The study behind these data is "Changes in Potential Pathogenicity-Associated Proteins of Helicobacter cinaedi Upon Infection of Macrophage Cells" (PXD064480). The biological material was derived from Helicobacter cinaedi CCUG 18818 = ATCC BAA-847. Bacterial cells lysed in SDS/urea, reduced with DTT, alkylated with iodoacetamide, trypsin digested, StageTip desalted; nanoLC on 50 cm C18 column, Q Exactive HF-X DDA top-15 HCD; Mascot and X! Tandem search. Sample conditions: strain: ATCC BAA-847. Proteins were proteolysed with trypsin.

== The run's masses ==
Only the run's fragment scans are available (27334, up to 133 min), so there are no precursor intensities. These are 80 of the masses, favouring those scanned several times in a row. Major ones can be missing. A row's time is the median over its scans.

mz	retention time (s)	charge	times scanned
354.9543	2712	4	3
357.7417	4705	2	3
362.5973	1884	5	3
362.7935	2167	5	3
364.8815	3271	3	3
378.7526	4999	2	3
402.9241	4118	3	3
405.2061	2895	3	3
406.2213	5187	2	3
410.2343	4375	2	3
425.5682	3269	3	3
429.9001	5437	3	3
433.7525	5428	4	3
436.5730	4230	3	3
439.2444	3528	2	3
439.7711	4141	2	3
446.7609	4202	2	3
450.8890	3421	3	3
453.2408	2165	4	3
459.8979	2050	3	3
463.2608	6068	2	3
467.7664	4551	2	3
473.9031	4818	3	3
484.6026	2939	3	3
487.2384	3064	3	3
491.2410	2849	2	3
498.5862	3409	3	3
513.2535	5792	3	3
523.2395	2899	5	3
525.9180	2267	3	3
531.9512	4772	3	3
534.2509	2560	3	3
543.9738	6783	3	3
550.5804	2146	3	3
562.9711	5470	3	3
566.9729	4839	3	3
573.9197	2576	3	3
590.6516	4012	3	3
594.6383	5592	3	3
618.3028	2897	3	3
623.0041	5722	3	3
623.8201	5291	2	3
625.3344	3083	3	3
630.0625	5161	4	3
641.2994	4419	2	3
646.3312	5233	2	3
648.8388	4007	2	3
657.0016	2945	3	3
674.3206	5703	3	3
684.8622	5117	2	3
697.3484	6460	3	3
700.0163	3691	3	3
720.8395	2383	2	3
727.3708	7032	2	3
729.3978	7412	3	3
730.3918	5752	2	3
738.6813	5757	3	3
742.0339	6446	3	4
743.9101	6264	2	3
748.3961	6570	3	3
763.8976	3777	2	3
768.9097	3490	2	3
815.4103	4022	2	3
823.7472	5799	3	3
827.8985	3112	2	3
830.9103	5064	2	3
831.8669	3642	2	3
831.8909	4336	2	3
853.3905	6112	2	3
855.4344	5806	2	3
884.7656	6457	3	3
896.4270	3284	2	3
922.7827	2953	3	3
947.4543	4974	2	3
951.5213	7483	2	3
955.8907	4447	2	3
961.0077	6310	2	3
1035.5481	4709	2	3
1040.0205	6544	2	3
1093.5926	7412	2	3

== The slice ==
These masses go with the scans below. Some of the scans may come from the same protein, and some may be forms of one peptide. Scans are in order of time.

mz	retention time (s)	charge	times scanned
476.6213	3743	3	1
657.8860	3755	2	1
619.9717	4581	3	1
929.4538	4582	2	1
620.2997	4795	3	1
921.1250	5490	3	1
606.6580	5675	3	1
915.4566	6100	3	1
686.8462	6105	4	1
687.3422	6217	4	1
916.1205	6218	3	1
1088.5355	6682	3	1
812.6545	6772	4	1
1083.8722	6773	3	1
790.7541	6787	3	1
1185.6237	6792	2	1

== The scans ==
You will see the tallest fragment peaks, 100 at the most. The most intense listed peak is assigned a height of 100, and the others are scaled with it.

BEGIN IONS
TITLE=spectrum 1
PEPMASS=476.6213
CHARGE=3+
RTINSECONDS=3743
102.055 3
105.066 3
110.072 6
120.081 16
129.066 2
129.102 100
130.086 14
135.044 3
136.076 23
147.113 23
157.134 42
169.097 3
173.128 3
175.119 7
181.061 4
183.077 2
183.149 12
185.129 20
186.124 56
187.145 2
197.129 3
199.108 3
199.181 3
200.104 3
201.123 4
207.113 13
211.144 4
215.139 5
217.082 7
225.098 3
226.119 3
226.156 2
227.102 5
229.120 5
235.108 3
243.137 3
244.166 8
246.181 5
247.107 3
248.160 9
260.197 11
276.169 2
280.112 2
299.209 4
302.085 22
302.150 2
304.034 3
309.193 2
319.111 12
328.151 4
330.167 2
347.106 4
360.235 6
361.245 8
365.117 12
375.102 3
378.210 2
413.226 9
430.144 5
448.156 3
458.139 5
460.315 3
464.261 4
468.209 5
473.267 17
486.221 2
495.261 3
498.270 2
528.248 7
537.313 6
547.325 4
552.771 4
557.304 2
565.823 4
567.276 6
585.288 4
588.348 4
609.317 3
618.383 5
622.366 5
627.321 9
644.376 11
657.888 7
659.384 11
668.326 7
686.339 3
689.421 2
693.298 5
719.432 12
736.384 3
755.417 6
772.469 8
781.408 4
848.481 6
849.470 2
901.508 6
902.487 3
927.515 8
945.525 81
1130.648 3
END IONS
Ion assignments: 147.11 [y1 +K], 260.20 [y2 +L], 361.25 [y3 +T], 460.32 [y4 +V], 618.38 [y6 +GT], 719.43 [y7 +T], 848.48 [y8 +E], 945.53 [y9 +P], 473.27 [y9²⁺], 537.31 [y10²⁺ +K], 1130.65 [y11 +G], 565.82 [y11²⁺], 622.37 [y12²⁺ +L], 657.89 [y13²⁺ +A], 185.13 [b2 +LA], 129.10 [y1-H2O], 130.09 [y1-NH3], 927.52 [y9-H2O], 464.26 [y9-H2O²⁺], 157.13 [a2], 299.21 [int(LGK)], 328.15 [int(PET)], 486.22 [int(PETGT)], 585.29 [int(PETGTV)], 102.06 [E immonium]
Proposed peptides:
1) LALGKPETGTVTLK (99%)
From: histidine kinase (cheA, A0AAI8QHY6)

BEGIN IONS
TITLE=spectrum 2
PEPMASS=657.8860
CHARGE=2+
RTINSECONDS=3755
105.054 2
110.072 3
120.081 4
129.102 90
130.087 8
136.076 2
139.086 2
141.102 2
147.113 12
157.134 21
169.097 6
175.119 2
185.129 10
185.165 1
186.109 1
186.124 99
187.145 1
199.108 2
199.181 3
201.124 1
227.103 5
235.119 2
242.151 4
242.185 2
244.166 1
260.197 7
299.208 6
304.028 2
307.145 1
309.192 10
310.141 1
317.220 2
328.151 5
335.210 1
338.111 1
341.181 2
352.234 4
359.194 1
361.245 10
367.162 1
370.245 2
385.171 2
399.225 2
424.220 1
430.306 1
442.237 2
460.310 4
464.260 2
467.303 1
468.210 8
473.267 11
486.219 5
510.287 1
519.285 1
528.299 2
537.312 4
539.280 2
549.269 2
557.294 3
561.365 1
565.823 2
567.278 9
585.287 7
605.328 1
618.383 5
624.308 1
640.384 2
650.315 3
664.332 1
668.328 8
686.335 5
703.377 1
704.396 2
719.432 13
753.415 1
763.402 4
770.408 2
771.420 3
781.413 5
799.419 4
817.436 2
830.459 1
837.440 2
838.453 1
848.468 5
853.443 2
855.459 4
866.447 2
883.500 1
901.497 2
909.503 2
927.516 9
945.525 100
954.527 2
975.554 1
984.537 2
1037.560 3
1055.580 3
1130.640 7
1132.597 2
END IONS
Against scan 1, this peptide measures about 113.08 Da lighter. Recurring here: that scan's y6, y7, y8, y9, y9²⁺, y10²⁺, y11 and y11²⁺.
Ion assignments: 147.11 [y1 +K], 260.20 [y2 +L], 361.25 [y3 +T], 460.31 [y4 +V], 561.37 [y5 +T], 618.38 [y6 +G], 719.43 [y7 +T], 848.47 [y8 +E], 945.53 [y9 +P], 473.27 [y9²⁺], 537.31 [y10²⁺ +K], 1130.64 [y11 +G], 565.82 [y11²⁺], 185.13 [b2 +AL], 242.15 [b3 +G], 370.25 [b4 +K], 467.30 [b5 +P], 855.46 [b9], 954.53 [b10 +V], 1055.58 [b11 +T], 129.10 [y1-H2O], 130.09 [y1-NH3], 242.19 [y2-H2O], 830.46 [y8-H2O], 927.52 [y9-H2O], 464.26 [y9-H2O²⁺], 352.23 [b4-H2O], 837.44 [b9-H2O], 1037.56 [b11-H2O], 519.29 [b11-H2O²⁺], 157.13 [a2], 186.12 [int(GK)], 199.11 [int(PE-CO)], 201.12 [int(TV)], 227.10 [int(PE)], 299.21 [int(LGK)], 310.14 [int(PET-H2O)], 328.15 [int(PET)], 359.19 [int(TGTV)], 385.17 [int(PETG)], 486.22 [int(PETGT)], 585.29 [int(PETGTV)]
Proposed peptides:
1) ALGKPETGTVTLK (99%)
From: histidine kinase (cheA, A0AAI8QHY6)

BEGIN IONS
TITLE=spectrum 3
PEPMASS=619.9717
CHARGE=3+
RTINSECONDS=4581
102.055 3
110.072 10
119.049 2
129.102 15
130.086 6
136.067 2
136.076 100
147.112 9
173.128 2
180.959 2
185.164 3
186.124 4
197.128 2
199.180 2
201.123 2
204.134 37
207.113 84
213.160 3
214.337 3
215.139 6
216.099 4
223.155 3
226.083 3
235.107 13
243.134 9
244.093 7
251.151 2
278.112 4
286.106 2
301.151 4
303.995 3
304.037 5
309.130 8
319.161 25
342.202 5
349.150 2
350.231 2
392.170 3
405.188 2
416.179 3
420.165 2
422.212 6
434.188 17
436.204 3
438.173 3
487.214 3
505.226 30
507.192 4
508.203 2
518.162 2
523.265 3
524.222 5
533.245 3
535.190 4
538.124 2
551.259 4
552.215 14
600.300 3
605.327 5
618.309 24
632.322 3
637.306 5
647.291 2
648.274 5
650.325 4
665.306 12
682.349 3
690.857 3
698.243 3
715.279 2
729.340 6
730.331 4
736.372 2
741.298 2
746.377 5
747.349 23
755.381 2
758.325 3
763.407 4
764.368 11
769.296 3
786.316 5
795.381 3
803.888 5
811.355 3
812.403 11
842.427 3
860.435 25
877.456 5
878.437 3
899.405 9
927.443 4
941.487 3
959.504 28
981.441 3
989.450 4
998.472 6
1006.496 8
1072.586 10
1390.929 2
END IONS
Ion assignments: 147.11 [y1 +K], 204.13 [y2 +G], 319.16 [y3 +D], 434.19 [y4 +D], 505.23 [y5 +A], 618.31 [y6 +I], 747.35 [y7 +E], 860.44 [y8 +I], 959.50 [y9 +V], 1072.59 [y10 +I], 605.33 [y11²⁺ +H], 690.86 [y13²⁺ +GN], 755.38 [y14²⁺ +E], 812.40 [y15²⁺ +N], 235.11 [b2 +AY], 349.15 [b3 +N], 786.32 [b7], 899.41 [b8 +I], 998.47 [b9 +V], 129.10 [y1-H2O], 130.09 [y1-NH3], 186.12 [y2-H2O], 301.15 [y3-H2O], 416.18 [y4-H2O], 487.21 [y5-H2O], 600.30 [y6-H2O], 729.34 [y7-H2O], 730.33 [y7-NH3], 842.43 [y8-H2O], 422.21 [y8-NH3²⁺], 941.49 [y9-H2O], 682.35 [y13-NH3²⁺], 746.38 [y14-H2O²⁺], 803.89 [y15-NH3²⁺], 769.30 [b7-NH3], 981.44 [b9-NH3], 207.11 [a2], 758.33 [a7], 185.16 [int(IV-CO)], 213.16 [int(IV)], 215.14 [int(IE-CO)], 216.10 [int(NE-CO)], 223.16 [int(HI-CO)], 226.08 [int(NE-H2O)], 243.13 [int(IE)], 244.09 [int(NE)], 251.15 [int(HI)], 278.11 [int(YN)], 309.13 [int(GNH)], 342.20 [int(VIE)], 438.17 [int(EGNH)], 102.06 [E immonium], 110.07 [H immonium], 136.08 [Y immonium]
Proposed peptides:
1) AYNEGNHIVIEIADDGK (99%)
From: histidine kinase (cheA, A0AAI8QHY6)

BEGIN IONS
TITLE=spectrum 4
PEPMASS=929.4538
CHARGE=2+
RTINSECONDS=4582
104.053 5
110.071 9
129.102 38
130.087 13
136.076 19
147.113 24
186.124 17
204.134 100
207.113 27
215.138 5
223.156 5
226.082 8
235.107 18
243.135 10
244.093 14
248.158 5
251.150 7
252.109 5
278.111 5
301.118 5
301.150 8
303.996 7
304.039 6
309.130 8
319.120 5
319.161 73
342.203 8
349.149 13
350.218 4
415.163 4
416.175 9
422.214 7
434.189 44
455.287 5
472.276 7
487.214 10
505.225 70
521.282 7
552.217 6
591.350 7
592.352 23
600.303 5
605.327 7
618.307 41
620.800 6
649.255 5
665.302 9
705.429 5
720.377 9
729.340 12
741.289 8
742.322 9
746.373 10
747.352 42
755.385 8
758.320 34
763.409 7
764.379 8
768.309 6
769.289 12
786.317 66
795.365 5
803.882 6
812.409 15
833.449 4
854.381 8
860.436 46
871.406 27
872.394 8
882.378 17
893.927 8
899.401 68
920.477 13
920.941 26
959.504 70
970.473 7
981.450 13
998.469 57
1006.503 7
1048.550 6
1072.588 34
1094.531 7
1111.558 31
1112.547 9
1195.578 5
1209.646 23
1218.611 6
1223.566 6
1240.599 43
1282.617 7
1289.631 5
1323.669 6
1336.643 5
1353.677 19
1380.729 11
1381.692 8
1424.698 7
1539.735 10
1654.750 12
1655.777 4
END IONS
Same neutral mass as scan 3, at another charge and at about the same time. Shared peaks include scan 3's y6, y7, y8, y9, y10, y11²⁺, y14²⁺ and y15²⁺.
Ion assignments: 147.11 [y1 +K], 204.13 [y2 +G], 319.16 [y3 +D], 434.19 [y4 +D], 505.23 [y5 +A], 618.31 [y6 +I], 747.35 [y7 +E], 860.44 [y8 +I], 959.50 [y9 +V], 1072.59 [y10 +I], 1209.65 [y11 +H], 605.33 [y11²⁺], 755.39 [y14²⁺ +EGN], 812.41 [y15²⁺ +N], 893.93 [y16²⁺ +Y], 235.11 [b2 +AY], 349.15 [b3 +N], 649.26 [b6 +EGN], 786.32 [b7 +H], 899.40 [b8 +I], 998.47 [b9 +V], 1111.56 [b10 +I], 1240.60 [b11 +E], 620.80 [b11²⁺], 1353.68 [b12 +I], 1539.74 [b14 +AD], 129.10 [y1-H2O], 130.09 [y1-NH3], 186.12 [y2-H2O], 301.15 [y3-H2O], 416.18 [y4-H2O], 487.21 [y5-H2O], 600.30 [y6-H2O], 729.34 [y7-H2O], 422.21 [y8-NH3²⁺], 746.37 [y14-H2O²⁺], 803.88 [y15-NH3²⁺], 768.31 [b7-H2O], 769.29 [b7-NH3], 882.38 [b8-NH3], 981.45 [b9-NH3], 1094.53 [b10-NH3], 1223.57 [b11-NH3], 1336.64 [b12-NH3], 207.11 [a2], 758.32 [a7], 871.41 [a8], 970.47 [a9], 920.94 [p-NH3²⁺], 215.14 [int(IE-CO)], 223.16 [int(HI-CO)], 226.08 [int(NE-H2O)], 243.14 [int(IE)], 244.09 [int(NE)], 251.15 [int(HI)], 252.11 [int(NH)], 278.11 [int(YN)], 309.13 [int(GNH)], 342.20 [int(VIE)], 350.22 [int(HIV)], 455.29 [int(IVIE)], 110.07 [H immonium], 136.08 [Y immonium]
Proposed peptides:
1) AYNEGNHIVIEIADDGK (99%)
From: histidine kinase (cheA, A0AAI8QHY6)

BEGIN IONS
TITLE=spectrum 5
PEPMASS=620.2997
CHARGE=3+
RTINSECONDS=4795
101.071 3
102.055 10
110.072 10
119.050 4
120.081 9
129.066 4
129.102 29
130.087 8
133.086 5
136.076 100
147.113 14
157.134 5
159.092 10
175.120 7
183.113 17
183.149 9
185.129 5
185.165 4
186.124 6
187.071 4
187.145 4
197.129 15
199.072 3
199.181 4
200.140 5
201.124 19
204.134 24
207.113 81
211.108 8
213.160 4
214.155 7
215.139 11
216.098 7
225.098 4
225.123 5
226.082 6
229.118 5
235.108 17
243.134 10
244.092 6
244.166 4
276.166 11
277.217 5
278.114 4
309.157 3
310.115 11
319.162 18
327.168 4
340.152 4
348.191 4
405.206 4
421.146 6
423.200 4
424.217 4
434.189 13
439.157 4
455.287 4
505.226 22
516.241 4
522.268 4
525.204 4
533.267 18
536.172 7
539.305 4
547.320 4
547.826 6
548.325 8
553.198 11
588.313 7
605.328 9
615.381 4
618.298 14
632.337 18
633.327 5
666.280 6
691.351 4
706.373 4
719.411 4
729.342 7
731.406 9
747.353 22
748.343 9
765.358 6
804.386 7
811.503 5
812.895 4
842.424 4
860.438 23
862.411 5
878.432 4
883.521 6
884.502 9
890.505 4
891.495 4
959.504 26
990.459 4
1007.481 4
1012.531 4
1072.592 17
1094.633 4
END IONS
Against scan 3, this peptide measures about 0.98 Da heavier. Recurring here: scan 3's y3, y4, y5, y7, y8, y9, y10 and y11²⁺. Shifted by that mass, divided by the ion's charge: that scan's y13²⁺ to 691.35, y15²⁺ to 812.90.
Ion assignments: 147.11 [y1 +K], 204.13 [y2 +G], 319.16 [y3 +D], 434.19 [y4 +D], 505.23 [y5 +A], 747.35 [y7 +EI], 860.44 [y8 +I], 959.50 [y9 +V], 1072.59 [y10 +I], 605.33 [y11²⁺ +H], 691.35 [y13²⁺ +GN[Deamidated]], 812.90 [y15²⁺ +NE], 235.11 [b2 +AY], 129.10 [y1-H2O], 130.09 [y1-NH3], 186.12 [y2-H2O], 729.34 [y7-H2O], 842.42 [y8-H2O], 804.39 [y15-NH3²⁺], 207.11 [a2], 157.13 [int(IA-CO)], 185.13 [int(IA)], 185.17 [int(IV-CO)], 187.07 [int(EG)], 213.16 [int(IV)], 215.14 [int(IE-CO)], 216.10 [int(NE-CO)], 225.12 [int(IE-H2O)], 226.08 [int(NE-H2O)], 243.13 [int(IE)], 244.09 [int(NE)], 278.11 [int(YN)], 310.12 [int(GN[Deamidated]H)], 423.20 [int(GN[Deamidated]HI)], 439.16 [int(EGN[Deamidated]H)], 455.29 [int(IVIE)], 102.06 [E immonium], 110.07 [H immonium], 136.08 [Y immonium]
Proposed peptides:
1) AYNEGN[Deamidated]HIVIEIADDGK (90%)
2) AYN[Deamidated]EGNHIVIEIADDGK (5%)
From: histidine kinase (cheA, A0AAI8QHY6)

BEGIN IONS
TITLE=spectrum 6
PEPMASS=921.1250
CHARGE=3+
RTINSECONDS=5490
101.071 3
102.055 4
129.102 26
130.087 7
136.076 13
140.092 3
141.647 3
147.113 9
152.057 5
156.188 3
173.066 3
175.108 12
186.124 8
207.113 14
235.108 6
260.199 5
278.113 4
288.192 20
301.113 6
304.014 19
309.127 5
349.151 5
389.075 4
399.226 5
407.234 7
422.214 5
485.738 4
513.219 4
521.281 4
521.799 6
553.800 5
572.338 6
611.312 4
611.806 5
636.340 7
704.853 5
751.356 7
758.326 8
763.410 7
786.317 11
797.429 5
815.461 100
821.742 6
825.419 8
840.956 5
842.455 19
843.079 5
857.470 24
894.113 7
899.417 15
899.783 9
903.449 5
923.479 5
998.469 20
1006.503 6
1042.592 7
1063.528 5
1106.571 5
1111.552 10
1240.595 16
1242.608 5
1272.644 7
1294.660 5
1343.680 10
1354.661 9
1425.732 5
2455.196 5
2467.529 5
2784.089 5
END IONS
Ion assignments: 147.11 [y1 +K], 260.20 [y2 +L], 407.23 [y3 +M[Oxidation]], 636.34 [y5 +TQ], 751.36 [y6 +D], 553.80 [y10²⁺], 611.31 [y11²⁺ +D], 825.42 [y15²⁺], 235.11 [b2 +AY], 349.15 [b3 +N], 786.32 [b7], 998.47 [b9 +IV], 1111.55 [b10 +I], 1240.60 [b11 +E], 129.10 [y1-H2O], 130.09 [y1-NH3], 572.34 [y5-CH4SO], 857.47 [y8-CH4SO], 903.45 [y8-H2O], 1042.59 [y10-CH4SO], 521.80 [y10-CH4SO²⁺], 1272.64 [y12-CH4SO], 1343.68 [y13-CH4SO], 611.81 [b11-H2O²⁺], 207.11 [a2], 758.33 [a7], 301.11 [int(NEG)], 422.21 [int(GNHI)], 101.07 [Q immonium], 102.06 [E immonium], 136.08 [Y immonium]
Proposed peptides:
1) AYNEGNHIVIEIADDGKGLDTQM[Oxidation]LK isolated at M+1 (99%)
From: histidine kinase (cheA, A0AAI8QHY6)

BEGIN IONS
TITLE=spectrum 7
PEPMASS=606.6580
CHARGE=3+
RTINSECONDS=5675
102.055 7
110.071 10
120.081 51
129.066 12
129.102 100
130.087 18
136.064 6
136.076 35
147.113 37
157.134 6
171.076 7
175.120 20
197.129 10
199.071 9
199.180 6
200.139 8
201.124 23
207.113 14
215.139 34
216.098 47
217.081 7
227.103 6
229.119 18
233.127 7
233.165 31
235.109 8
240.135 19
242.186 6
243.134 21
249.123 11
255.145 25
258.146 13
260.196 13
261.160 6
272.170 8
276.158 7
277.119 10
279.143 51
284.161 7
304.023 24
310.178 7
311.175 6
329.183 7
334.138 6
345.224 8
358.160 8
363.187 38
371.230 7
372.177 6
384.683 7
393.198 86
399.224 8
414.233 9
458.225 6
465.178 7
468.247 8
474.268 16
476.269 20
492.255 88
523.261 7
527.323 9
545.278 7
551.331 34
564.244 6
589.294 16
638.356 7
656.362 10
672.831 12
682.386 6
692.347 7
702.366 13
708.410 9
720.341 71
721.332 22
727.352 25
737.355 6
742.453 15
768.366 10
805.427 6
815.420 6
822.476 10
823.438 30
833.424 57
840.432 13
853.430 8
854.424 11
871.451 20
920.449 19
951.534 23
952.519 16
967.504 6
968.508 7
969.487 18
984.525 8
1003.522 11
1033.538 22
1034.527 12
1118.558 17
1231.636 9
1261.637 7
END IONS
Ion assignments: 147.11 [y1 +K], 276.16 [y2 +E], 363.19 [y3 +S], 720.34 [y6 +DIE], 833.42 [y7 +I], 1003.52 [y9 +GI], 1118.56 [y10 +N[Deamidated]], 1231.64 [y11 +L], 216.10 [b2 +TN], 329.18 [b3 +I], 458.23 [b4 +E], 871.45 [b8], 984.53 [b9 +I], 129.10 [y1-H2O], 130.09 [y1-NH3], 258.15 [y2-H2O], 815.42 [y7-H2O], 199.07 [b2-NH3], 311.18 [b3-H2O], 853.43 [b8-H2O], 854.42 [b8-NH3], 967.50 [b9-NH3], 358.16 [int(DIE)], 371.23 [int(IEK)], 399.22 [int(LN[Deamidated]GI)], 414.23 [int(KLN[Deamidated]G)], 102.06 [E immonium], 968.51 [b9-NH3 iso1]
Proposed peptides:
1) TNIEKLN[Deamidated]GIIDIESEK isolated at M+1 (90%)
From: histidine kinase (cheA, A0AAI8QHY6)

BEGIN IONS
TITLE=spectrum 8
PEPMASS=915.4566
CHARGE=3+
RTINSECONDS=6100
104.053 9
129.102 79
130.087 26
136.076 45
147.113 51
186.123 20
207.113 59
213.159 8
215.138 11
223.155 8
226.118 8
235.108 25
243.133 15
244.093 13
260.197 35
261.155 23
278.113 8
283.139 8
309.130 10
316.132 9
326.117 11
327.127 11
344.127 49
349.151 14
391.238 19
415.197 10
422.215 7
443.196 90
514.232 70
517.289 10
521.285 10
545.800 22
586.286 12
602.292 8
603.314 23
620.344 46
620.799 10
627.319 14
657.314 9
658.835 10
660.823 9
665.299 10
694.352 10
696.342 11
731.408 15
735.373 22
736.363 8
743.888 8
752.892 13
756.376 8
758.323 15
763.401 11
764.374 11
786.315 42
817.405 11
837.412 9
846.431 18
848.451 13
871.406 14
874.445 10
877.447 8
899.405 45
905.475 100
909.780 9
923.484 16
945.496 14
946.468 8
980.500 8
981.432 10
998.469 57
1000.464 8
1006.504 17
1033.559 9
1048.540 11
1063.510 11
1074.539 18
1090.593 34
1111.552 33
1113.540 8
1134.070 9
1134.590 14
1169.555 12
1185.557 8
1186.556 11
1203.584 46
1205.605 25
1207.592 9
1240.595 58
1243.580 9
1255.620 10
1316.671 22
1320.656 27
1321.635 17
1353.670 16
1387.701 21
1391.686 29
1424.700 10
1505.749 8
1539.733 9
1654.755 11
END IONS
Compared with scan 3, this peptide measures about 886.45 Da heavier. Shared peaks include that scan's b2, b3, b7, b8, b9 and y1. Shifted by that mass, divided by the ion's charge: scan 3's y2 to 1090.59 (y10 here), y3 to 1205.61 (y11 here), y4 to 1320.66 (y12 here), y5 to 1391.69 (y13 here), y11²⁺ to 1048.54 (y19²⁺ here).
Ion assignments: 147.11 [y1 +K], 260.20 [y2 +L], 391.24 [y3 +M], 620.34 [y5 +TQ], 735.37 [y6 +D], 848.45 [y7 +L], 905.48 [y8 +G], 1033.56 [y9 +K], 517.29 [y9²⁺], 1090.59 [y10 +G], 545.80 [y10²⁺], 1205.61 [y11 +D], 603.31 [y11²⁺], 1320.66 [y12 +D], 660.82 [y12²⁺], 1391.69 [y13 +A], 696.34 [y13²⁺], 752.89 [y14²⁺ +I], 817.41 [y15²⁺ +E], 923.48 [y17²⁺ +VI], 1048.54 [y19²⁺ +HI], 1134.07 [y21²⁺ +GN], 1255.62 [y23²⁺ +NE], 235.11 [b2 +AY], 349.15 [b3 +N], 786.32 [b7], 899.41 [b8 +I], 998.47 [b9 +V], 1111.55 [b10 +I], 1240.60 [b11 +E], 620.80 [b11²⁺], 1353.67 [b12 +I], 1424.70 [b13 +A], 1539.73 [b14 +D], 1654.76 [b15 +D], 1113.54 [b21²⁺], 129.10 [y1-H2O], 130.09 [y1-NH3], 743.89 [y14-H2O²⁺], 981.43 [b9-NH3], 207.11 [a2], 758.32 [a7], 871.41 [a8], 909.78 [p-NH3³⁺], 186.12 [int(GK)], 213.16 [int(IV)], 215.14 [int(IE-CO)], 243.13 [int(IE)], 244.09 [int(NE)], 278.11 [int(YN)], 309.13 [int(GNH)], 422.22 [int(GNHI)], 104.05 [M immonium], 136.08 [Y immonium]
Proposed peptides:
1) AYNEGNHIVIEIADDGKGLDTQMLK (99%)
From: histidine kinase (cheA, A0AAI8QHY6)

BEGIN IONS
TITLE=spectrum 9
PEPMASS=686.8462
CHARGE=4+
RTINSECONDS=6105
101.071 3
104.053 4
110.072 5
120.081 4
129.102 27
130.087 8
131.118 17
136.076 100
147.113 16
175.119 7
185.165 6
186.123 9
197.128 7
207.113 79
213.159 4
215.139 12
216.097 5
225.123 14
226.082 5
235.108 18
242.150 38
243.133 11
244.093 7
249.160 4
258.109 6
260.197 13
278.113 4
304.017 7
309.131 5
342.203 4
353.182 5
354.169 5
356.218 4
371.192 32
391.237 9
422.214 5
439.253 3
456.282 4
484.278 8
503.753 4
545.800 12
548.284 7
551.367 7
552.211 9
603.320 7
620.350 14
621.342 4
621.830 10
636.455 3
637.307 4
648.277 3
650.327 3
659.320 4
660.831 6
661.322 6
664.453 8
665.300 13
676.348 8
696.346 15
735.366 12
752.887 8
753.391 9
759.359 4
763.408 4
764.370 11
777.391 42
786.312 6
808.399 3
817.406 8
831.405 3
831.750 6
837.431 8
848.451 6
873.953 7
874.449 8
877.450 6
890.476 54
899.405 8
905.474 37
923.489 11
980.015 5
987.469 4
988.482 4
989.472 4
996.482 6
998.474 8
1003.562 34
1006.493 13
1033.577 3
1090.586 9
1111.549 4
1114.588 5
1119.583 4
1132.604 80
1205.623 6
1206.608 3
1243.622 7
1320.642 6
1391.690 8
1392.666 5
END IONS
Same neutral mass as scan 8, in a different charge state and at about the same time. The peaks in common include scan 8's y11²⁺, y12, y12²⁺, y13, y13²⁺, y14²⁺, y15²⁺ and y17²⁺.
Ion assignments: 147.11 [y1 +K], 260.20 [y2 +L], 391.24 [y3 +M], 620.35 [y5 +TQ], 735.37 [y6 +D], 848.45 [y7 +L], 905.47 [y8 +G], 1033.58 [y9 +K], 1090.59 [y10 +G], 545.80 [y10²⁺], 1205.62 [y11 +D], 603.32 [y11²⁺], 1320.64 [y12 +D], 660.83 [y12²⁺], 1391.69 [y13 +A], 696.35 [y13²⁺], 752.89 [y14²⁺ +I], 817.41 [y15²⁺ +E], 873.95 [y16²⁺ +I], 923.49 [y17²⁺ +V], 980.02 [y18²⁺ +I], 837.43 [y23³⁺], 235.11 [b2 +AY], 786.31 [b7], 899.41 [b8 +I], 998.47 [b9 +V], 1111.55 [b10 +I], 129.10 [y1-H2O], 130.09 [y1-NH3], 808.40 [y15-H2O²⁺], 996.48 [b19-H2O²⁺], 207.11 [a2], 185.17 [int(IV-CO)], 186.12 [int(GK)], 213.16 [int(IV)], 215.14 [int(IE-CO)], 216.10 [int(NE-CO)], 225.12 [int(IE-H2O)], 226.08 [int(NE-H2O)], 243.13 [int(IE)], 244.09 [int(NE)], 278.11 [int(YN)], 309.13 [int(GNH)], 342.20 [int(VIE)], 356.22 [int(IEI)], 422.21 [int(GNHI)], 101.07 [Q immonium], 104.05 [M immonium], 110.07 [H immonium], 136.08 [Y immonium], 753.39 [y14²⁺ iso1], 874.45 [y16²⁺ iso1]
Proposed peptides:
1) AYNEGNHIVIEIADDGKGLDTQMLK (99%)
From: histidine kinase (cheA, A0AAI8QHY6)

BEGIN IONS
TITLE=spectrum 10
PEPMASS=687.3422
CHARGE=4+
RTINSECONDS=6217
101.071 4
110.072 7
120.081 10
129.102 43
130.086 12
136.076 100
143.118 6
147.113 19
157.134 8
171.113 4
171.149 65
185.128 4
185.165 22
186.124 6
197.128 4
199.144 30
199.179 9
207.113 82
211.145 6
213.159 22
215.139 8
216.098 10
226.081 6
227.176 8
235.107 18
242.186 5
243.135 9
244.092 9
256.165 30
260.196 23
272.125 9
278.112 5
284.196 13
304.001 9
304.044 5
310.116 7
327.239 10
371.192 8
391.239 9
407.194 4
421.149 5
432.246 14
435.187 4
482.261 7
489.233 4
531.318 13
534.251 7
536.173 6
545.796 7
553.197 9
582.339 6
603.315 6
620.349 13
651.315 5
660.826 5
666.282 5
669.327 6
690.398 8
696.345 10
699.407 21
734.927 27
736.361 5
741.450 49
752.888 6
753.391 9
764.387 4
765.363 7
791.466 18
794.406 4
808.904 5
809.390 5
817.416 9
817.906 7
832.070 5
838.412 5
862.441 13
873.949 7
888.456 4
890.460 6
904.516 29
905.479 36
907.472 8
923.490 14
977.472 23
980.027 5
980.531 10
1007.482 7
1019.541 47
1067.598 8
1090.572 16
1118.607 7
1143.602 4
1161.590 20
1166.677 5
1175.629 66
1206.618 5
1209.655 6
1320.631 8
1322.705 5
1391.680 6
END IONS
Ion assignments: 147.11 [y1 +K], 260.20 [y2 +L], 391.24 [y3 +M], 620.35 [y5 +TQ], 905.48 [y8 +GLD], 545.80 [y10²⁺ +GK], 603.32 [y11²⁺ +D], 1320.63 [y12 +D], 660.83 [y12²⁺], 1391.68 [y13 +A], 696.35 [y13²⁺], 752.89 [y14²⁺ +I], 817.42 [y15²⁺ +E], 873.95 [y16²⁺ +I], 923.49 [y17²⁺ +V], 980.03 [y18²⁺ +I], 235.11 [b2 +AY], 129.10 [y1-H2O], 130.09 [y1-NH3], 242.19 [y2-H2O], 888.46 [y8-NH3], 808.90 [y15-NH3²⁺], 669.33 [b12-NH3²⁺], 207.11 [a2], 310.12 [int(GN[Deamidated]H)], 101.07 [Q immonium], 110.07 [H immonium], 136.08 [Y immonium], 753.39 [y14²⁺ iso1], 980.53 [y18²⁺ iso1]
Proposed peptides:
1) AYNEGN[Deamidated]HIVIEIADDGKGLDTQMLK isolated at M+1 (45%)
2) AYN[Deamidated]EGNHIVIEIADDGKGLDTQMLK isolated at M+1 (45%)
3) something else (10%)
From: histidine kinase (cheA, A0AAI8QHY6)

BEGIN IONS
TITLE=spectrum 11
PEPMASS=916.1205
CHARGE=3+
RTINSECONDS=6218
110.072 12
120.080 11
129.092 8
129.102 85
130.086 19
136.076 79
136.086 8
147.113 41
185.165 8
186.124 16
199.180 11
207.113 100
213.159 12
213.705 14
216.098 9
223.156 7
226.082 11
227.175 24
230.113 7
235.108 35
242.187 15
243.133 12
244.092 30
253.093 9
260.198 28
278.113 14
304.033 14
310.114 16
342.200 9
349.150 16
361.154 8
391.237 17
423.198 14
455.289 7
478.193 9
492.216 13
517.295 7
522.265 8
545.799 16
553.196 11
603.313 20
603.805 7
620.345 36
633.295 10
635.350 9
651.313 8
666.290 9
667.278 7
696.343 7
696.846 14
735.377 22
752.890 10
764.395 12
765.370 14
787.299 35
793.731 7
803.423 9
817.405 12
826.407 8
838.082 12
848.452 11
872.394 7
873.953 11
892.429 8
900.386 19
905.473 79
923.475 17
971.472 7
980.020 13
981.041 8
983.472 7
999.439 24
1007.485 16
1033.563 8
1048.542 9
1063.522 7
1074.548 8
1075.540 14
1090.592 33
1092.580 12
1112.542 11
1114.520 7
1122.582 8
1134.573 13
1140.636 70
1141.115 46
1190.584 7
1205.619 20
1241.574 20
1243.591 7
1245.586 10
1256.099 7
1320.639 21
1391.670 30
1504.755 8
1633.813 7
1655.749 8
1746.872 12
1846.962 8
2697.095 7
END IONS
Ion assignments: 147.11 [y1 +K], 260.20 [y2 +L], 391.24 [y3 +M], 620.35 [y5 +TQ], 735.38 [y6 +D], 848.45 [y7 +L], 905.47 [y8 +G], 1033.56 [y9 +K], 517.30 [y9²⁺], 1090.59 [y10 +G], 545.80 [y10²⁺], 1205.62 [y11 +D], 603.31 [y11²⁺], 1320.64 [y12 +D], 1391.67 [y13 +A], 696.34 [y13²⁺], 1504.76 [y14 +I], 752.89 [y14²⁺], 1633.81 [y15 +E], 817.41 [y15²⁺], 1746.87 [y16 +I], 873.95 [y16²⁺], 923.48 [y17²⁺ +V], 980.02 [y18²⁺ +I], 1048.54 [y19²⁺ +H], 1134.57 [y21²⁺ +GN[Deamidated]], 1256.10 [y23²⁺ +NE], 235.11 [b2 +AY], 349.15 [b3 +N], 478.19 [b4 +E], 787.30 [b7 +GN[Deamidated]H], 900.39 [b8 +I], 999.44 [b9 +V], 1112.54 [b10 +I], 1241.57 [b11 +E], 1655.75 [b15], 1063.52 [b20²⁺], 1243.59 [b23²⁺ +TQM], 129.10 [y1-H2O], 130.09 [y1-NH3], 242.19 [y2-H2O], 1190.58 [y22-NH3²⁺], 207.11 [a2], 872.39 [a8], 185.17 [int(IV-CO)], 186.12 [int(GK)], 213.16 [int(IV)], 216.10 [int(NE-CO)], 226.08 [int(NE-H2O)], 230.11 [int(TQ)], 243.13 [int(IE)], 244.09 [int(NE)], 253.09 [int(N[Deamidated]H)], 278.11 [int(YN)], 310.11 [int(GN[Deamidated]H)], 342.20 [int(VIE)], 361.15 [int(TQM)], 423.20 [int(GN[Deamidated]HI)], 455.29 [int(IVIE)], 110.07 [H immonium], 136.08 [Y immonium], 696.85 [y13²⁺ iso1]
Proposed peptides:
1) AYNEGN[Deamidated]HIVIEIADDGKGLDTQMLK isolated at M+1 (90%)
From: histidine kinase (cheA, A0AAI8QHY6)

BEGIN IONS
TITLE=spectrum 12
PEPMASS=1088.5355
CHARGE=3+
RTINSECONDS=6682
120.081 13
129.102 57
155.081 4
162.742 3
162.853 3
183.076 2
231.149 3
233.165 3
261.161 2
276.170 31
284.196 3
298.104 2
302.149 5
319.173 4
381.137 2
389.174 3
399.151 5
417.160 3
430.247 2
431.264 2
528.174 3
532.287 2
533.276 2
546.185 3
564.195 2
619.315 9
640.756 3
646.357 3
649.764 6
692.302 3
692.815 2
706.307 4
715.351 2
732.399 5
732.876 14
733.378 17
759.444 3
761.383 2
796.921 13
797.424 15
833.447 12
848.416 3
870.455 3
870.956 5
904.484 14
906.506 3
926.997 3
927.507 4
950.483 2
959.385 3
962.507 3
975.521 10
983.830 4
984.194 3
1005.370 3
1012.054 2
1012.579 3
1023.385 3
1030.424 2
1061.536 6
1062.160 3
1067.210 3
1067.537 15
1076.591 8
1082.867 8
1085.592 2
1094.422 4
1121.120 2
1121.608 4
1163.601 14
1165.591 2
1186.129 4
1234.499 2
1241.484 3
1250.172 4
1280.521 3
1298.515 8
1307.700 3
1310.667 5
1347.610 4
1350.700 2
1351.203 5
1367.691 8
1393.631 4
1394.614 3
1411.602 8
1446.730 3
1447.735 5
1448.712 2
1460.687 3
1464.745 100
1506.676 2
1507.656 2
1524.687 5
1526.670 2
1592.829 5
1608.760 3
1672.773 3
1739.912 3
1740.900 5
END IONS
Ion assignments: 319.17 [y3 +SGR], 532.29 [y5 +NV], 619.32 [y6 +S], 732.40 [y7 +I], 833.45 [y8 +T], 904.48 [y9 +A], 975.52 [y10 +A], 1163.60 [y12 +ST], 1310.67 [y13 +F], 1367.69 [y14 +G], 1464.75 [y15 +P], 732.88 [y15²⁺], 1592.83 [y16 +K], 796.92 [y16²⁺], 1739.91 [y17 +F], 870.46 [y17²⁺], 927.00 [y18²⁺ +I], 1012.05 [y20²⁺ +GI], 1085.59 [y21²⁺ +F], 1350.70 [y26²⁺], 417.16 [b4], 564.20 [b5 +M[Oxidation]], 1023.39 [b9], 1094.42 [b10 +A], 1241.48 [b11 +F], 1298.52 [b12 +G], 649.76 [b12²⁺], 1411.60 [b13 +I], 706.31 [b13²⁺], 1524.69 [b14 +I], 302.15 [y3-NH3], 1446.73 [y15-H2O], 183.08 [b2-H2O], 298.10 [b3-H2O], 399.15 [b4-H2O], 546.19 [b5-H2O], 1030.42 [b10-CH4SO], 1280.52 [b12-H2O], 640.76 [b12-H2O²⁺], 1347.61 [b13-CH4SO], 1460.69 [b14-CH4SO], 1506.68 [b14-H2O], 1507.66 [b14-NH3], 1082.87 [p-NH3³⁺], 155.08 [int(PG)], 233.17 [int(IF-CO)], 261.16 [int(IF)], 276.17 [int(FK)], 284.20 [int(GII)], 430.25 [int(FKPG)], 431.26 [int(FGII)], 120.08 [F immonium], 733.38 [y15²⁺ iso1], 797.42 [y16²⁺ iso1], 870.96 [y17²⁺ iso1], 927.51 [y18²⁺ iso1], 1351.20 [y26²⁺ iso1], 1447.74 [y15-H2O iso1]
Proposed peptides:
1) EADTM[Oxidation]SDKEAFGIIFKPGFSTAATISNVSGR (99%)
From: histidine kinase (cheA, A0AAI8QHY6)

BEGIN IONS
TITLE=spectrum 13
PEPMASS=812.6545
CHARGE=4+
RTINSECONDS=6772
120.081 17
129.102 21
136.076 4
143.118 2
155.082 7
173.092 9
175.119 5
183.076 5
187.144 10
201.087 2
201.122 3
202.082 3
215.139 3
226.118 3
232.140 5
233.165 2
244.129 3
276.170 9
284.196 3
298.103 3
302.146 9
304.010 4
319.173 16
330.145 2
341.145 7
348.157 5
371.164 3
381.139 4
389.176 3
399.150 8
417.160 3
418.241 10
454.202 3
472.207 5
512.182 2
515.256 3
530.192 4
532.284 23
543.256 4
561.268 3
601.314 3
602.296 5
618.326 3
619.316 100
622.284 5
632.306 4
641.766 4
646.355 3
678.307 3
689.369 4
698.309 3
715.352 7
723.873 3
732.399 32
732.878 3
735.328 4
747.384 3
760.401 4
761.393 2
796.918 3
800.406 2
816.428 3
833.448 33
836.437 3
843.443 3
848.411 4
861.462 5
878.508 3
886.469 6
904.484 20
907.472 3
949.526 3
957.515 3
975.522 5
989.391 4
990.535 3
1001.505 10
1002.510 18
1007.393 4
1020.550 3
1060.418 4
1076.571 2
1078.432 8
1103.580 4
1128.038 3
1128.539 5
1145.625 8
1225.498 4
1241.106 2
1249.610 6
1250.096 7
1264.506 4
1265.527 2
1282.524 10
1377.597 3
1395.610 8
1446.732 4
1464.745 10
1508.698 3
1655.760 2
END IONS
Compared with scan 12, this peptide measures about 16.00 Da lighter. Shared peaks include scan 12's y6, y7, y8, y9, y10, y15, y15²⁺ and y16²⁺. Shifted by that mass, divided by the ion's charge: scan 12's b9 to 1007.39, b10 to 1078.43, b11 to 1225.50, b12 to 1282.52, b12²⁺ to 641.77.
Ion assignments: 175.12 [y1 +R], 232.14 [y2 +G], 319.17 [y3 +S], 418.24 [y4 +V], 532.28 [y5 +N], 619.32 [y6 +S], 732.40 [y7 +I], 833.45 [y8 +T], 904.48 [y9 +A], 975.52 [y10 +A], 1076.57 [y11 +T], 1464.75 [y15], 732.88 [y15²⁺], 796.92 [y16²⁺ +K], 201.09 [b2 +EA], 417.16 [b4 +DT], 1007.39 [b9], 1078.43 [b10 +A], 1225.50 [b11 +F], 1282.52 [b12 +G], 641.77 [b12²⁺], 1395.61 [b13 +I], 698.31 [b13²⁺], 1508.70 [b14 +I], 1655.76 [b15 +F], 302.15 [y3-NH3], 515.26 [y5-NH3], 816.43 [y8-NH3], 886.47 [y9-H2O], 957.52 [y10-H2O], 1446.73 [y15-H2O], 723.87 [y15-H2O²⁺], 183.08 [b2-H2O], 298.10 [b3-H2O], 399.15 [b4-H2O], 530.19 [b5-H2O], 989.39 [b9-H2O], 1060.42 [b10-H2O], 1264.51 [b12-H2O], 1377.60 [b13-H2O], 1128.04 [b21-H2O²⁺], 1128.54 [b21-NH3²⁺], 1249.61 [b24-H2O²⁺], 1250.10 [b24-NH3²⁺], 173.09 [a2], 155.08 [int(PG)], 187.14 [int(TI-CO)], 201.12 [int(IS)], 202.08 [int(SN)], 215.14 [int(TI)], 244.13 [int(DK)], 276.17 [int(FK)], 284.20 [int(GII)], 330.15 [int(EAF-H2O)], 348.16 [int(EAF)], 561.27 [int(PGFSTA)], 120.08 [F immonium]
Proposed peptides:
1) EADTMSDKEAFGIIFKPGFSTAATISNVSGR (99%)
From: histidine kinase (cheA, A0AAI8QHY6)

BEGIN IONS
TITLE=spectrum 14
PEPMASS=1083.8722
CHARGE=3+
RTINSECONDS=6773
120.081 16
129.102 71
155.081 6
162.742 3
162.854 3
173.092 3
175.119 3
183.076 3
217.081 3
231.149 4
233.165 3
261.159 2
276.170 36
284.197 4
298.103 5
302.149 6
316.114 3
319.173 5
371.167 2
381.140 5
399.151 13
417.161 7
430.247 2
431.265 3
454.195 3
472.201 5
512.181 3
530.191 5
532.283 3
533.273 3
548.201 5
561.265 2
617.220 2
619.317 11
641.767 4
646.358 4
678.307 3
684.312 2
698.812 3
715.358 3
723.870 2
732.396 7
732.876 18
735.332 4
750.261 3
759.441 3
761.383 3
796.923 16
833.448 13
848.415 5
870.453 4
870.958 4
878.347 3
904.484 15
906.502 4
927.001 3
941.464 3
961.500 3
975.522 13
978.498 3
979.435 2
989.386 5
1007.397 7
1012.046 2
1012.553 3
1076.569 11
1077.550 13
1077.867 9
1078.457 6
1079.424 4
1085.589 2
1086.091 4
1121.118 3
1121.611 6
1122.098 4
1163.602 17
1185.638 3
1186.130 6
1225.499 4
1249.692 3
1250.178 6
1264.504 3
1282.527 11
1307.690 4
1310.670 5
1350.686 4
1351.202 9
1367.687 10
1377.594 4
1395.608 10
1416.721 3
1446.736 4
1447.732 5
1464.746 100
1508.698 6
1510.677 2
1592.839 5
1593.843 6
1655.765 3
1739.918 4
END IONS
Ion assignments: 175.12 [y1 +R], 319.17 [y3 +SG], 532.28 [y5 +NV], 619.32 [y6 +S], 732.40 [y7 +I], 833.45 [y8 +T], 904.48 [y9 +A], 975.52 [y10 +A], 1076.57 [y11 +T], 1163.60 [y12 +S], 1310.67 [y13 +F], 1367.69 [y14 +G], 1464.75 [y15 +P], 732.88 [y15²⁺], 1592.84 [y16 +K], 796.92 [y16²⁺], 1739.92 [y17 +F], 870.45 [y17²⁺], 927.00 [y18²⁺ +I], 1012.05 [y20²⁺ +GI], 1085.59 [y21²⁺ +F], 1121.12 [y22²⁺ +A], 1185.64 [y23²⁺ +E], 316.11 [b3 +EAD], 417.16 [b4 +T], 548.20 [b5 +M], 750.26 [b7 +SD], 878.35 [b8 +K], 1007.40 [b9 +E], 1225.50 [b11 +AF], 1282.53 [b12 +G], 641.77 [b12²⁺], 1395.61 [b13 +I], 1508.70 [b14 +I], 1655.77 [b15 +F], 302.15 [y3-NH3], 1446.74 [y15-H2O], 1447.73 [y15-NH3], 723.87 [y15-H2O²⁺], 183.08 [b2-H2O], 298.10 [b3-H2O], 399.15 [b4-H2O], 530.19 [b5-H2O], 617.22 [b6-H2O], 989.39 [b9-H2O], 1264.50 [b12-H2O], 1377.59 [b13-H2O], 173.09 [a2], 155.08 [int(PG)], 217.08 [int(DT)], 233.17 [int(IF-CO)], 261.16 [int(IF)], 276.17 [int(FK)], 284.20 [int(GII)], 430.25 [int(FKPG)], 431.27 [int(FGII)], 561.27 [int(PGFSTA)], 120.08 [F immonium], 870.96 [y17²⁺ iso1], 1012.55 [y20²⁺ iso1], 1086.09 [y21²⁺ iso1], 1121.61 [y22²⁺ iso1], 1186.13 [y23²⁺ iso1], 1593.84 [y16 iso1]
Proposed peptides:
1) EADTMSDKEAFGIIFKPGFSTAATISNVSGR isolated at M+2 (99%)
From: histidine kinase (cheA, A0AAI8QHY6)

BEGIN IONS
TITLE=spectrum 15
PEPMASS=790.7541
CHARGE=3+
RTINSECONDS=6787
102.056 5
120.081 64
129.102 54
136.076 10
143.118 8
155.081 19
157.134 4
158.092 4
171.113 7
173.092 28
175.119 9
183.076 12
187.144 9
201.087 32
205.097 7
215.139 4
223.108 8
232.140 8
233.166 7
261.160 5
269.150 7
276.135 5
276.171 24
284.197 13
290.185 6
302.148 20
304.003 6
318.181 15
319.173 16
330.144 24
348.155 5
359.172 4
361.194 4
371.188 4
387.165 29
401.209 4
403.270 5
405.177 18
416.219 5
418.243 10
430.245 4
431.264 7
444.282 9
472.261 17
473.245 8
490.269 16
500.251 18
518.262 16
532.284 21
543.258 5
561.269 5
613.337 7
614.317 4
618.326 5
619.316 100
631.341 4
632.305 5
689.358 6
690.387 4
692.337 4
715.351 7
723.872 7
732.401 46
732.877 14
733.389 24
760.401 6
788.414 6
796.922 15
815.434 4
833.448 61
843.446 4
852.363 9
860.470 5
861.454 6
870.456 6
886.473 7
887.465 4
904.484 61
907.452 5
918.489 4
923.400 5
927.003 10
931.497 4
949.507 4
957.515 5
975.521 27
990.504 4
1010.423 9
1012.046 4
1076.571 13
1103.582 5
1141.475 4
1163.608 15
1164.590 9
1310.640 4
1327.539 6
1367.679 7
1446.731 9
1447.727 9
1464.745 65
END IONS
Relative to scan 13, this peptide measures about 877.35 Da lighter. The peaks in common include that scan's y7, y8, y9, y10, y11, y15, y15²⁺ and y16²⁺. Shifted by that mass: that scan's b11 to 348.16 (b3 here), b12 to 405.18 (b4 here), b13 to 518.26 (b5 here), b14 to 631.34 (b6 here).
Ion assignments: 175.12 [y1 +R], 232.14 [y2 +G], 319.17 [y3 +S], 418.24 [y4 +V], 532.28 [y5 +N], 619.32 [y6 +S], 732.40 [y7 +I], 833.45 [y8 +T], 904.48 [y9 +A], 975.52 [y10 +A], 1076.57 [y11 +T], 1163.61 [y12 +S], 1367.68 [y14 +GF], 1464.75 [y15 +P], 732.88 [y15²⁺], 796.92 [y16²⁺ +K], 870.46 [y17²⁺ +F], 927.00 [y18²⁺ +I], 1012.05 [y20²⁺ +GI], 201.09 [b2 +EA], 348.16 [b3 +F], 405.18 [b4 +G], 518.26 [b5 +I], 631.34 [b6 +I], 158.09 [y1-NH3], 302.15 [y3-NH3], 815.43 [y8-H2O], 886.47 [y9-H2O], 887.47 [y9-NH3], 957.52 [y10-H2O], 1446.73 [y15-H2O], 1447.73 [y15-NH3], 723.87 [y15-H2O²⁺], 788.41 [y16-NH3²⁺], 861.45 [y17-H2O²⁺], 918.49 [y18-NH3²⁺], 183.08 [b2-H2O], 330.14 [b3-H2O], 387.17 [b4-H2O], 500.25 [b5-H2O], 613.34 [b6-H2O], 760.40 [b7-H2O], 689.36 [b13-H2O²⁺], 102.06 [a1], 173.09 [a2], 490.27 [a5], 143.12 [int(GI-CO)], 155.08 [int(PG)], 171.11 [int(GI)], 187.14 [int(TI-CO)], 205.10 [int(FG)], 215.14 [int(TI)], 233.17 [int(IF-CO)], 261.16 [int(IF)], 276.14 [int(AFG)], 276.17 [int(FK)], 284.20 [int(GII)], 318.18 [int(FGI)], 430.25 [int(FKPG)], 431.26 [int(FGII)], 561.27 [int(PGFSTA)], 120.08 [F immonium]
Proposed peptides:
1) EAFGIIFKPGFSTAATISNVSGR (99%)
From: histidine kinase (cheA, A0AAI8QHY6)

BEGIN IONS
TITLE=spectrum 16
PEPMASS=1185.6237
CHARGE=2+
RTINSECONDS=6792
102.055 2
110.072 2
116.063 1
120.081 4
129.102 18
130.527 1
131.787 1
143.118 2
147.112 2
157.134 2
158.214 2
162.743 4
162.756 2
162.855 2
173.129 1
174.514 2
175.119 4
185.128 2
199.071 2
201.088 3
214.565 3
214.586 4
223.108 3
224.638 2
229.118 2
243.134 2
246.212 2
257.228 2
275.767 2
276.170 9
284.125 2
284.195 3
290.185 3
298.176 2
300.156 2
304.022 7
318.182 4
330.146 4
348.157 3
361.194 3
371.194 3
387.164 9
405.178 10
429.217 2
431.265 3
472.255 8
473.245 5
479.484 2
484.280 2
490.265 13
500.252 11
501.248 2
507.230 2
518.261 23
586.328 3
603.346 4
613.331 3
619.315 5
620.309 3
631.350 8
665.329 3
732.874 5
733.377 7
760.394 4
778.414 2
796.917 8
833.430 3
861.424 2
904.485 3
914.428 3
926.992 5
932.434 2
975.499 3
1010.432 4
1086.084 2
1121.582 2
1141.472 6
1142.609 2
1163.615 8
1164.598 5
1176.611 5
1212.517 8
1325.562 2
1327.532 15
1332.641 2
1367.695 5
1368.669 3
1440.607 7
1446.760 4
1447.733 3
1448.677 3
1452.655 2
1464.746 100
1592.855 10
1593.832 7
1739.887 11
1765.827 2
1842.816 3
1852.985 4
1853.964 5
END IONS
Same neutral mass as scan 15, at another charge and at about the same time. The peaks in common include that scan's y6, y9, y12, y14, y15, y15²⁺, y16²⁺ and y18²⁺.
Ion assignments: 175.12 [y1 +R], 619.32 [y6], 904.49 [y9 +ATI], 1163.62 [y12 +STA], 1367.70 [y14 +GF], 1464.75 [y15 +P], 732.87 [y15²⁺], 1592.86 [y16 +K], 796.92 [y16²⁺], 1739.89 [y17 +F], 1852.99 [y18 +I], 926.99 [y18²⁺], 201.09 [b2 +EA], 348.16 [b3 +F], 405.18 [b4 +G], 518.26 [b5 +I], 631.35 [b6 +I], 778.41 [b7 +F], 1446.76 [y15-H2O], 1447.73 [y15-NH3], 330.15 [b3-H2O], 387.16 [b4-H2O], 500.25 [b5-H2O], 613.33 [b6-H2O], 760.39 [b7-H2O], 102.06 [a1], 490.27 [a5], 603.35 [a6], 1176.61 [p-H2O²⁺], 276.17 [int(FK)], 284.20 [int(GII)], 318.18 [int(FGI)], 431.27 [int(FGII)], 120.08 [F immonium], 733.38 [y15²⁺ iso1]
Proposed peptides:
1) EAFGIIFKPGFSTAATISNVSGR (99%)
From: histidine kinase (cheA, A0AAI8QHY6)

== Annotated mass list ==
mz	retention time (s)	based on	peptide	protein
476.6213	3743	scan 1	LALGKPETGTVTLK	cheA
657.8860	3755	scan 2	ALGKPETGTVTLK	cheA
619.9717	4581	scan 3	AYNEGNHIVIEIADDGK	cheA
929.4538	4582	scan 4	AYNEGNHIVIEIADDGK	cheA
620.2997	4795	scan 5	AYNEGN[Deamidated]HIVIEIADDGK (site uncertain)	cheA
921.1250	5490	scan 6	AYNEGNHIVIEIADDGKGLDTQM[Oxidation]LK isolated at M+1	cheA
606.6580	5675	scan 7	TNIEKLN[Deamidated]GIIDIESEK isolated at M+1	cheA
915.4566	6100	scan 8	AYNEGNHIVIEIADDGKGLDTQMLK	cheA
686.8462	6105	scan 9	AYNEGNHIVIEIADDGKGLDTQMLK	cheA
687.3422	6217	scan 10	AYNEGN[Deamidated]HIVIEIADDGKGLDTQMLK isolated at M+1 (uncertain)	cheA
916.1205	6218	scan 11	AYNEGN[Deamidated]HIVIEIADDGKGLDTQMLK isolated at M+1	cheA
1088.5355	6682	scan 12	EADTM[Oxidation]SDKEAFGIIFKPGFSTAATISNVSGR	cheA
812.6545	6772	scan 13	EADTMSDKEAFGIIFKPGFSTAATISNVSGR	cheA
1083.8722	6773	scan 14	EADTMSDKEAFGIIFKPGFSTAATISNVSGR isolated at M+2	cheA
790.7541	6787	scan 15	EAFGIIFKPGFSTAATISNVSGR	cheA
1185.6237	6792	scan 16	EAFGIIFKPGFSTAATISNVSGR	cheA

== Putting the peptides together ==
- Scans 1, 2, 3, 4, 5, 6, 7, 8, 9, 10, 11, 12, 13, 14, 15 and 16: 7 peptides of histidine kinase (cheA, A0AAI8QHY6). These scans cover residues 385-423, 436-466 and 475-490 of its 790 residues.